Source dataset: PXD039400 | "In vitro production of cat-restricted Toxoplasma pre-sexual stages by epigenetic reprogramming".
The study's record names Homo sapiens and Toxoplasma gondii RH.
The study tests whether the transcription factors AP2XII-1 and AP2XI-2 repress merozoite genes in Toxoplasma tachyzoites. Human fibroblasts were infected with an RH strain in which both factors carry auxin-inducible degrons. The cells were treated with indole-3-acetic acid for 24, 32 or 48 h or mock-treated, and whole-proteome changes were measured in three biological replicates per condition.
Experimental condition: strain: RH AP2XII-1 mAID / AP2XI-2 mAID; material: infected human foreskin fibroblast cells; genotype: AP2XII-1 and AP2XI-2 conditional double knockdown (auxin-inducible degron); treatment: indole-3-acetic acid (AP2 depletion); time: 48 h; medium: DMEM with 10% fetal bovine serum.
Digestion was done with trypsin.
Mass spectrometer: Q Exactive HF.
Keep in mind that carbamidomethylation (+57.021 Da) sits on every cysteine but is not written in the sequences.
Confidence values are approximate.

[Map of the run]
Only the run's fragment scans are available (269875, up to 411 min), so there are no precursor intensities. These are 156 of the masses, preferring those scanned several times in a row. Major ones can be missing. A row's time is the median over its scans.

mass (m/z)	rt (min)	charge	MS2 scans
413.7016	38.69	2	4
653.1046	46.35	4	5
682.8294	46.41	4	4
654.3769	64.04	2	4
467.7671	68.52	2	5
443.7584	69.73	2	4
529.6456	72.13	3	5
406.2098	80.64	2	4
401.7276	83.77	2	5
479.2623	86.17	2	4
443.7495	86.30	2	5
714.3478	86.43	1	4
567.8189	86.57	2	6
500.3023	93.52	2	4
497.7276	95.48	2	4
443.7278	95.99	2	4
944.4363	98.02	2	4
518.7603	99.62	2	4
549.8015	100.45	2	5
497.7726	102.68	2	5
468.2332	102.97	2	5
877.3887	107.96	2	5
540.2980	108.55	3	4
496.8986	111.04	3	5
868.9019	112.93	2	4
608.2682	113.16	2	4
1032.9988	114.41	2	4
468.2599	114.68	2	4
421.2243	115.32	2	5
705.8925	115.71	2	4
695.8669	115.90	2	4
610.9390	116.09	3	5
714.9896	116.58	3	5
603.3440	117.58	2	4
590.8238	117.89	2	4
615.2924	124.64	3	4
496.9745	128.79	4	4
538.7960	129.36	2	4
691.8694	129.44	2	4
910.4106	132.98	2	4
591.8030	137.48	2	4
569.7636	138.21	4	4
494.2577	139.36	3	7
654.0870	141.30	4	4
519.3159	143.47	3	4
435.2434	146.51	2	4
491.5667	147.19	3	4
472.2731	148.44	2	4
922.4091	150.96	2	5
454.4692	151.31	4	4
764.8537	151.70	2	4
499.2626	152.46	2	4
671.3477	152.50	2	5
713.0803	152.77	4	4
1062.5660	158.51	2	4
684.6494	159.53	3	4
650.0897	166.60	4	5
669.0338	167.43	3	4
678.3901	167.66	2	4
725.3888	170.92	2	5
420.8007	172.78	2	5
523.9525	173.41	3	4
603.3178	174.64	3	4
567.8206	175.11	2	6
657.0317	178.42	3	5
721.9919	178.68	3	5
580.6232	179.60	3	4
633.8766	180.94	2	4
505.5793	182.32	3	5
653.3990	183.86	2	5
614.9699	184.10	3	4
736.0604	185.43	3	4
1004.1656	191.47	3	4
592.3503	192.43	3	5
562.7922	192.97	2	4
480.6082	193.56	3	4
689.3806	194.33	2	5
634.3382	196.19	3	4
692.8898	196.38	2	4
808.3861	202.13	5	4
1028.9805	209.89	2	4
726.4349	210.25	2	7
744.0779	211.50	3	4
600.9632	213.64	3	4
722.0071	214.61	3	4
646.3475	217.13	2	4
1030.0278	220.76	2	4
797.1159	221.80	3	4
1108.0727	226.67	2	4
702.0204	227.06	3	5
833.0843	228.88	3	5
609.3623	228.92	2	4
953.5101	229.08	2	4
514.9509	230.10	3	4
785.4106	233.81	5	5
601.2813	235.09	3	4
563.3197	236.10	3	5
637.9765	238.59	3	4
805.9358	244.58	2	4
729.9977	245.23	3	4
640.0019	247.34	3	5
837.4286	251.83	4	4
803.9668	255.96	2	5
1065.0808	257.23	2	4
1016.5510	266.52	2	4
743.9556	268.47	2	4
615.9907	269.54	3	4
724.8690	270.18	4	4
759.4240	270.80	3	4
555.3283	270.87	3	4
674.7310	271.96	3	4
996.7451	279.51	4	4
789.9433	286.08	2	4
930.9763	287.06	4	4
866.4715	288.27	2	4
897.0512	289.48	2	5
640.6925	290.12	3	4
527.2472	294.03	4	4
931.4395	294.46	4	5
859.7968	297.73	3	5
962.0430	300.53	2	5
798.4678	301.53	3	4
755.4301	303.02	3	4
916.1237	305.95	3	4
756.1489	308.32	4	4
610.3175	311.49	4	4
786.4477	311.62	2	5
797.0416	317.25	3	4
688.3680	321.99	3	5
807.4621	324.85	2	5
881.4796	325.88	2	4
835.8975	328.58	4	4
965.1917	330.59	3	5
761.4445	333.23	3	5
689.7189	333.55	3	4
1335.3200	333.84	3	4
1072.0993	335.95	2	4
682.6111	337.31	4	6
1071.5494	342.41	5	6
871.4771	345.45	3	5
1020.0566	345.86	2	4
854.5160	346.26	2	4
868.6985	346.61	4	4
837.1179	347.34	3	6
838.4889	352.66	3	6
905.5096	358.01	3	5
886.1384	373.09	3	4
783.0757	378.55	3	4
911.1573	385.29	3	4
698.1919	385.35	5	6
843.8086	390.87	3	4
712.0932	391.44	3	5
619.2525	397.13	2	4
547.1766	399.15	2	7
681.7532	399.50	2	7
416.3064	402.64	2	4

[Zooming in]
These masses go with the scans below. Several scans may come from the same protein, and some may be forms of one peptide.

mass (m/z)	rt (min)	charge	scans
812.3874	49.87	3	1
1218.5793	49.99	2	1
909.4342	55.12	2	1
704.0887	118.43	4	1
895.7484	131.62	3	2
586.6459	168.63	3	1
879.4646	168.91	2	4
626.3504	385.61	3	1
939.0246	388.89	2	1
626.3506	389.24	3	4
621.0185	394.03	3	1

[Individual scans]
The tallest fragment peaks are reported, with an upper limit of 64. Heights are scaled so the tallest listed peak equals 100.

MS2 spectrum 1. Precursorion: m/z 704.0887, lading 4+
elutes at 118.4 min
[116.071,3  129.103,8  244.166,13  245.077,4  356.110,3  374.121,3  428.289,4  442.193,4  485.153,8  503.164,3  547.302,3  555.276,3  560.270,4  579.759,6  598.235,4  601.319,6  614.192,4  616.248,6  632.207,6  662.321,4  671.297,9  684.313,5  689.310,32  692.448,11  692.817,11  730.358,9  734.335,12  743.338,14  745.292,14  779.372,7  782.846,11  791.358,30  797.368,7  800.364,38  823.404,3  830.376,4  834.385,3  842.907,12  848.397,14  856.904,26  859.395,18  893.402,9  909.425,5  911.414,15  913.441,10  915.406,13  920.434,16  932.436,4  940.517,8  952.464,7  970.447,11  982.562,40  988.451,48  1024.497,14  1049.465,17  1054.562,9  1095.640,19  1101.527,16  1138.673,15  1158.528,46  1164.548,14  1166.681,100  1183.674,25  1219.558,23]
Fragment matches:
116.071,y1
244.166,y2
245.077,int ED
356.110,int EED-H2O
374.121,int EED
442.193,int PETN
503.164,int EEED
555.276,int PETNL
560.270,b6
579.759,b11(2+)
601.319,y5
671.297,b7-H2O
684.313,b13-NH3(2+)
689.310,b7
692.817,b13(2+)
730.358,y6
734.335,b14-H2O(2+)
743.338,b14(2+)
791.358,b15-H2O(2+)
800.364,b15(2+)
848.397,b16-NH3(2+)
856.904,b16(2+)
859.395,y7
913.441,b17(2+)
915.406,b9
970.447,y8-H2O
988.451,y8
1101.527,y9
1158.528,b11
Best match: KTDAGSEPEKDPETNLLEEEDELKP
Assignment confidence: near certain, 99%
Protein: Dense granule protein GRA11 (TGRH88_009450, A0A7J6KDB5, Toxoplasma gondii)

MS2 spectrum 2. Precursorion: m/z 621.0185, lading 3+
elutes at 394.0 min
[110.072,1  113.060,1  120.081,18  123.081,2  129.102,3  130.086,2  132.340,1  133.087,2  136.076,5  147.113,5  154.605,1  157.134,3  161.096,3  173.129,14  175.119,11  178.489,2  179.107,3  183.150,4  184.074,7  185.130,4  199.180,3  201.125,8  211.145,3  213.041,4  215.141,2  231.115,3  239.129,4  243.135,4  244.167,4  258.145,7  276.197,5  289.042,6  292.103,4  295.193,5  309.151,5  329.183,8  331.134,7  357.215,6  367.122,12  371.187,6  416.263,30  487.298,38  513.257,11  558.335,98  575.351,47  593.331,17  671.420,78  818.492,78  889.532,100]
Fragment matches:
120.081,imm. F
157.134,int AL-CO
173.129,a2
175.119,y1
185.130,int AL
201.125,b2
258.145,b3
329.183,int ASAV
416.263,y4
487.298,y5
513.257,b6-H2O
558.335,y6
671.420,y7
818.492,y8
889.532,y9
Best match: SLGMAASAVALAFLAAGALR
Assignment confidence: very likely, 90%
Protein: Dense granule protein GRA11 (TGRH88_009450, A0A7J6KDB5, Toxoplasma gondii)

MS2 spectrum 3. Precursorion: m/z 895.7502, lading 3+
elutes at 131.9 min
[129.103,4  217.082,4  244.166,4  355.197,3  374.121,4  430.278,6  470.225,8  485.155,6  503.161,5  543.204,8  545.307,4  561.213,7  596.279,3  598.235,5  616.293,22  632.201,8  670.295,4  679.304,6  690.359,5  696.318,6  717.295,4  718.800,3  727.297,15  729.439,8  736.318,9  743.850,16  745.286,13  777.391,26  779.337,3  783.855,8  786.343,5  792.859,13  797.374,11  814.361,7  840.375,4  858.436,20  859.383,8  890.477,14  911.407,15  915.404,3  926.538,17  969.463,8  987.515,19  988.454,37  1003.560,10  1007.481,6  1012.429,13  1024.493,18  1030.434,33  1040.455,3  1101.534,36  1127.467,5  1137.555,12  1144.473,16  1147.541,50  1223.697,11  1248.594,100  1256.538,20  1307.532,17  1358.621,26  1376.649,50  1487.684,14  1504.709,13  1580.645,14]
Compared with scan 1, the neutral mass is about 128.10 Da lighter. The peaks in common include that scan's y2, y8 and y9. Shifted by that mass, divided by the ion's charge: that scan's b7 to 561.213 (b6 here), b11 to 1030.434 (b10 here), b14(2+) to 679.304 (b13(2+) here), b15(2+) to 736.318 (b14(2+) here), b16(2+) to 792.859 (b15(2+) here).
Fragment matches:
217.082,b2
244.166,y2
355.197,int PEK
374.121,int EED
470.225,int PEKD
503.161,int EEED
543.204,b6-H2O
561.213,b6
670.295,b13-H2O(2+)
679.304,b13(2+)
696.318,int PEKDPE
727.297,b14-H2O(2+)
736.318,b14(2+)
783.855,b15-H2O(2+)
792.859,b15(2+)
915.404,b9
988.454,y8
1012.429,b10-H2O
1030.434,b10
1101.534,y9
1127.467,b11
1256.538,b12
Best match: TDAGSEPEKDPETNLLEEEDELKP
Assignment confidence: very likely, 90%
Protein: Dense granule protein GRA11 (TGRH88_009450, A0A7J6KDB5, Toxoplasma gondii)

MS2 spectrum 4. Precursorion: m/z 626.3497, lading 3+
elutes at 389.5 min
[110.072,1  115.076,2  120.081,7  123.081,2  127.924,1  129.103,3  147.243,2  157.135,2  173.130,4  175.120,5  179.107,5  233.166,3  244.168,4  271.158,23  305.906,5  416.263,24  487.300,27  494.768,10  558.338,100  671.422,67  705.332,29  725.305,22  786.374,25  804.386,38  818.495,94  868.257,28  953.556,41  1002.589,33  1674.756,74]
Relative to scan 2, the neutral mass is about 15.99 Da heavier. Shared peaks include scan 2's y1, y4, y5, y6, y7 and y8.
Fragment matches:
120.081,imm. F
173.130,a2
175.120,y1
271.158,y6-NH3(2+)
416.263,y4
487.300,y5
558.338,y6
671.422,y7
705.332,b8
818.495,y8
Best match: SLGM[Oxidation]AASAVALAFLAAGALR
Assignment confidence: very likely, 90%
Protein: Dense granule protein GRA11 (TGRH88_009450, A0A7J6KDB5, Toxoplasma gondii)

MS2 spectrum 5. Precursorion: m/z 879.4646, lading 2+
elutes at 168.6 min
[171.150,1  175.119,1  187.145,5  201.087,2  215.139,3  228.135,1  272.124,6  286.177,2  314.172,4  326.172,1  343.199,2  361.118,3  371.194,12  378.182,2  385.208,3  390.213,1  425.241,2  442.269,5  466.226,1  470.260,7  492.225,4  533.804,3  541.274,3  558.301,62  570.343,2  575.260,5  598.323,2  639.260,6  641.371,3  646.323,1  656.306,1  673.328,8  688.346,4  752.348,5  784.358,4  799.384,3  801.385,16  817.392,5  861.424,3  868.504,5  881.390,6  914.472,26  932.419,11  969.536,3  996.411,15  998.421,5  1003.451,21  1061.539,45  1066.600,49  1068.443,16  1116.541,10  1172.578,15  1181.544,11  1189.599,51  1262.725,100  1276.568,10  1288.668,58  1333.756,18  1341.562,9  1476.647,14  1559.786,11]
Fragment matches:
171.150,a2
175.119,y1
228.135,int VQ
272.124,int VDG
286.177,a3
314.172,b3
343.199,a4
371.194,b4
390.213,y3
442.269,a5
470.260,b5
541.274,y5-NH3
558.301,y5
656.306,y6-NH3
673.328,y6
784.358,y7-NH3
801.385,y7
914.472,y8
1061.539,y9
1172.578,y10-NH3
1189.599,y10
1288.668,y11
1559.786,y14
Best match: VVDGVVQFLQDPASQR
Assignment confidence: near certain, 99%
Protein: Dense granule protein GRA11 (TGRH88_009450, A0A7J6KDB5, Toxoplasma gondii)
Likely co-fragmented peptide: TIAECLADEIM[Oxidation]NCAK [z=2] - b2 215.139, y3 378.182, y4 492.225, y5 639.260, y6 752.348, y7 881.390, y8 996.411

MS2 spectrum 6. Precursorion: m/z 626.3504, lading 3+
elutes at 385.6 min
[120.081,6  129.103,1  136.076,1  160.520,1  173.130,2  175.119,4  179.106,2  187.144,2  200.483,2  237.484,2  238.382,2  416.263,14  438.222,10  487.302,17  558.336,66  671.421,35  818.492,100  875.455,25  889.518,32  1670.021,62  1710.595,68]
The same precursor as scan 4, but 4 min earlier. Shared peaks include scan 4's y1, y4, y5, y6, y7 and y8.
Fragment matches:
120.081,imm. F
173.130,a2
175.119,y1
416.263,y4
487.302,y5
558.336,y6
671.421,y7
818.492,y8
889.518,y9
Best match: SLGM[Oxidation]AASAVALAFLAAGALR
Assignment confidence: very likely, 90%
Protein: Dense granule protein GRA11 (TGRH88_009450, A0A7J6KDB5, Toxoplasma gondii)

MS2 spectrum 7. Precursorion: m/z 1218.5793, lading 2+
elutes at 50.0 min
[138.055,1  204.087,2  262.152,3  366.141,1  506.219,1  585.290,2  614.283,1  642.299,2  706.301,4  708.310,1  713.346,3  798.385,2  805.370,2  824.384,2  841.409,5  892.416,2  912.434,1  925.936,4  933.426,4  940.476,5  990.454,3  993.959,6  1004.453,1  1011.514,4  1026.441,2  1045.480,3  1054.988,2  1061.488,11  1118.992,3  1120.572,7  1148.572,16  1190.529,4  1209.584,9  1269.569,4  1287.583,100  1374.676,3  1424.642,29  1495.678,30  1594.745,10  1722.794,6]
Fragment matches:
262.152,y2
506.219,y4
585.290,b5
706.301,y6
713.346,b7
805.370,y7
824.384,b8-NH3
841.409,b8
925.936,y18(2+)
933.426,y8
940.476,b9
990.454,y19(2+)
1011.514,b10
1045.480,y20-H2O(2+)
1061.488,y10
1120.572,a11
1148.572,b11
1190.529,y11
1269.569,y12-H2O
1287.583,y12
1374.676,b13
1424.642,y13
1495.678,y14
1594.745,y15
1722.794,y16
Best match: VVEQEGAQVAHPEGAQVAEEDSR via the M+1 peak
Assignment confidence: near certain, 99%
Protein: Dense granule protein GRA11 (TGRH88_009450, A0A7J6KDB5, Toxoplasma gondii)

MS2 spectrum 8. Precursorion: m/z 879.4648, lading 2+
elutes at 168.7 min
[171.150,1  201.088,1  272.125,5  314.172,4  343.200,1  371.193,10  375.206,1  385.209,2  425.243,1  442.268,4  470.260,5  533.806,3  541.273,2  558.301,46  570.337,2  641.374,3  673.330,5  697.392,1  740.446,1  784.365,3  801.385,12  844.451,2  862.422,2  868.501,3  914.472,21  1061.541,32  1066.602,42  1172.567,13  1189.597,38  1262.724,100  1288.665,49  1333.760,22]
Same precursor as scan 5 and at about the same time. The peaks in common include that scan's b5, y5, y6, y7, y8, y9, y10 and y11.
Fragment matches:
171.150,a2
272.125,int VDG
314.172,b3
343.200,a4
371.193,b4
375.206,int VQF
442.268,a5
470.260,b5
541.273,y5-NH3
558.301,y5
673.330,y6
697.392,b7
784.365,y7-NH3
801.385,y7
844.451,b8
914.472,y8
1061.541,y9
1172.567,y10-NH3
1189.597,y10
1288.665,y11
Best match: VVDGVVQFLQDPASQR
Assignment confidence: near certain, 99%
Protein: Dense granule protein GRA11 (TGRH88_009450, A0A7J6KDB5, Toxoplasma gondii)

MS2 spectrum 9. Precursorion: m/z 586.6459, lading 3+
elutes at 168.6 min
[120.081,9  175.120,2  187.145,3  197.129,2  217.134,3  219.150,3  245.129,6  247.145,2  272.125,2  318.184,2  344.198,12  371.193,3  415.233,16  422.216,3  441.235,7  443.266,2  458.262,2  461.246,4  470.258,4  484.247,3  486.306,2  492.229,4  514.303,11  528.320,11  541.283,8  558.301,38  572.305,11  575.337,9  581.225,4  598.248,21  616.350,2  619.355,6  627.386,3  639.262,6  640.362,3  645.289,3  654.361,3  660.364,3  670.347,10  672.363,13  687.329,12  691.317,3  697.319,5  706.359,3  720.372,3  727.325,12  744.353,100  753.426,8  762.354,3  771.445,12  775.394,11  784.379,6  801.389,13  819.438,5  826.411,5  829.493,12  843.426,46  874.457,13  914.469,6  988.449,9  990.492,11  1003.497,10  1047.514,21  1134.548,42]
Same neutral mass as scan 8, at another charge and at about the same time. The peaks in common include scan 8's b4, b5, y5, y7 and y8.
Fragment matches:
120.081,imm. F
175.120,y1
371.193,b4
461.246,y4
470.258,b5
558.301,y5
801.389,y7
914.469,y8
Best match: VVDGVVQFLQDPASQR
Assignment confidence: very likely, 90%
Protein: Dense granule protein GRA11 (TGRH88_009450, A0A7J6KDB5, Toxoplasma gondii)

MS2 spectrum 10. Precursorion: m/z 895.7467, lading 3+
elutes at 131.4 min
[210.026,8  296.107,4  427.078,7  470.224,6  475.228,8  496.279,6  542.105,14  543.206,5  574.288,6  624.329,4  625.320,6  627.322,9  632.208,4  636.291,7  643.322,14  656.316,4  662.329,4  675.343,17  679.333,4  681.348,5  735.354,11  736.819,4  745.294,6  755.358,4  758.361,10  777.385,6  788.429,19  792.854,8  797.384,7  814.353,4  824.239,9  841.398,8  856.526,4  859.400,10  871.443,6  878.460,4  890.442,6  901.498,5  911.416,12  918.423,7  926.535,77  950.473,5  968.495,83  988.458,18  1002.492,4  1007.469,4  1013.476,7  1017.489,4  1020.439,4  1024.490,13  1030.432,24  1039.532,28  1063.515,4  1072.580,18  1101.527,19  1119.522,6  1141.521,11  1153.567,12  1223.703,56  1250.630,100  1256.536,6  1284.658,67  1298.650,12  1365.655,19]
The same precursor as scan 3. The peaks in common include scan 3's b10, b12, b15(2+), y8 and y9.
Fragment matches:
543.206,b6-H2O
656.316,y11-NH3(2+)
792.854,b15(2+)
841.398,y7-H2O
859.400,y7
988.458,y8
1030.432,b10
1101.527,y9
1256.536,b12
Best match: TDAGSEPEKDPETNLLEEEDELKP
Assignment confidence: toss-up, 60%
Not ruled out: other, toss-up, 40%
Protein: Dense granule protein GRA11 (TGRH88_009450, A0A7J6KDB5, Toxoplasma gondii), if the peptide is right

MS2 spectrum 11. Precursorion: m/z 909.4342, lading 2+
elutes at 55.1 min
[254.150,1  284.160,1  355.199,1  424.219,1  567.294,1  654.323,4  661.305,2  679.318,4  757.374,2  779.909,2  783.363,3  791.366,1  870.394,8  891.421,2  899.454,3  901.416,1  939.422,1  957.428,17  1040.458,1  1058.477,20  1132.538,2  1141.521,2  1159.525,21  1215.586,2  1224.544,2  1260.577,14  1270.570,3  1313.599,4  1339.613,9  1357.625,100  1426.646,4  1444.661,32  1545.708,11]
Fragment matches:
254.150,b3-H2O
355.199,b4-H2O
567.294,y5
654.323,y6
679.318,y13(2+)
783.363,y7
870.394,y8
939.422,y9-H2O
957.428,y9
1040.458,y10-H2O
1058.477,y10
1141.521,y11-H2O
1159.525,y11
1260.577,y12
1339.613,y13-H2O
1357.625,y13
1426.646,y14-H2O
1444.661,y14
1545.708,y15
Best match: ASLTSPTTTSSESGTSFR via the M+1 peak
Assignment confidence: near certain, 99%
Protein: Dense granule protein GRA11 (TGRH88_009450, A0A7J6KDB5, Toxoplasma gondii)

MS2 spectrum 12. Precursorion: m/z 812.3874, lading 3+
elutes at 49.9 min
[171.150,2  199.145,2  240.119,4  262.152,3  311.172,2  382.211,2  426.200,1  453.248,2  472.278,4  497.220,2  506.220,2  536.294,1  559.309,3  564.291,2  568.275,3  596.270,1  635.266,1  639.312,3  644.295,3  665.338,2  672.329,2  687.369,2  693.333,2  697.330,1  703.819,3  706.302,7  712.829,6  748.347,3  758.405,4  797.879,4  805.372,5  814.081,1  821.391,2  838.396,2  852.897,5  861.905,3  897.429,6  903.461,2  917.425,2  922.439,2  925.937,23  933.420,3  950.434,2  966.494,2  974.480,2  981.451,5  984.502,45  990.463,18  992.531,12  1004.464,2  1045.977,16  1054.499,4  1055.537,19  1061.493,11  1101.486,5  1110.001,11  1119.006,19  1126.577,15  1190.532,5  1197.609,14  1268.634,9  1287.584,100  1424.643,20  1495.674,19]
Fragment matches:
171.150,a2
199.145,b2
262.152,y2
506.220,y4
635.266,y5
644.295,y12(2+)
703.819,y13-H2O(2+)
706.302,y6
712.829,y13(2+)
748.347,y14(2+)
797.879,y15(2+)
805.372,y7
852.897,y16-H2O(2+)
861.905,y16(2+)
897.429,y17(2+)
917.425,y18-NH3(2+)
925.937,y18(2+)
933.420,y8
981.451,y19-H2O(2+)
990.463,y19(2+)
1004.464,y9
1045.977,y20-NH3(2+)
1054.499,y20(2+)
1061.493,y10
1110.001,y21-H2O(2+)
1119.006,y21(2+)
1190.532,y11
1287.584,y12
1424.643,y13
1495.674,y14
Best match: VVEQEGAQVAHPEGAQVAEEDSR
Assignment confidence: near certain, 99%
Protein: Dense granule protein GRA11 (TGRH88_009450, A0A7J6KDB5, Toxoplasma gondii)
Likely co-fragmented peptide: GEPAAAAAPEAGASPVEK [z=2] - b5 426.200, y4 472.278, y5 559.309, b7 568.275, b8 639.312, y7 687.369, y8 758.405, y10 984.502, y11 1055.537, y12 1126.577, y13 1197.609

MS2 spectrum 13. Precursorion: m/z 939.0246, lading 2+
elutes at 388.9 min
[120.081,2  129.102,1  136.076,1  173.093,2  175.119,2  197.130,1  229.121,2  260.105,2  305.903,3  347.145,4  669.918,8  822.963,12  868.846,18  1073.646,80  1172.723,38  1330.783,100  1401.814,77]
Fragment matches:
120.081,imm. F
175.119,y1
1073.646,y11
1172.723,y12
1330.783,y14
1401.814,y15
Best match: SLGM[Oxidation]AASAVALAFLAAGALR
Assignment confidence: very likely, 90%
Protein: Dense granule protein GRA11 (TGRH88_009450, A0A7J6KDB5, Toxoplasma gondii)

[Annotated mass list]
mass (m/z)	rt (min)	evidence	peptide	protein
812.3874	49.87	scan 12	VVEQEGAQVAHPEGAQVAEEDSR	Dense granule protein GRA11 (A0A7J6KDB5)
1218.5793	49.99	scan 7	VVEQEGAQVAHPEGAQVAEEDSR via the M+1 peak	Dense granule protein GRA11 (A0A7J6KDB5)
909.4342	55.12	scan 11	ASLTSPTTTSSESGTSFR via the M+1 peak	Dense granule protein GRA11 (A0A7J6KDB5)
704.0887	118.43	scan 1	KTDAGSEPEKDPETNLLEEEDELKP	Dense granule protein GRA11 (A0A7J6KDB5)
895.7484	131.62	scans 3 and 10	TDAGSEPEKDPETNLLEEEDELKP	Dense granule protein GRA11 (A0A7J6KDB5)
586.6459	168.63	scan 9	VVDGVVQFLQDPASQR	Dense granule protein GRA11 (A0A7J6KDB5)
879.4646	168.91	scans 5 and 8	VVDGVVQFLQDPASQR	Dense granule protein GRA11 (A0A7J6KDB5)
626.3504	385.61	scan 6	SLGM[Oxidation]AASAVALAFLAAGALR	Dense granule protein GRA11 (A0A7J6KDB5)
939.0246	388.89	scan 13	SLGM[Oxidation]AASAVALAFLAAGALR	Dense granule protein GRA11 (A0A7J6KDB5)
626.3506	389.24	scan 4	SLGM[Oxidation]AASAVALAFLAAGALR	Dense granule protein GRA11 (A0A7J6KDB5)
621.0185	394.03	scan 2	SLGMAASAVALAFLAAGALR	Dense granule protein GRA11 (A0A7J6KDB5)

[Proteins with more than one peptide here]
- Scans 1, 2, 3, 4, 5, 6, 7, 8, 9, 11, 12 and 13: 6 peptides of Dense granule protein GRA11 (TGRH88_009450, A0A7J6KDB5, Toxoplasma gondii). These scans cover residues 166-188, 215-232, 280-295, 297-316 and 728-752 of its 752 residues. Scan 10 may belong here too.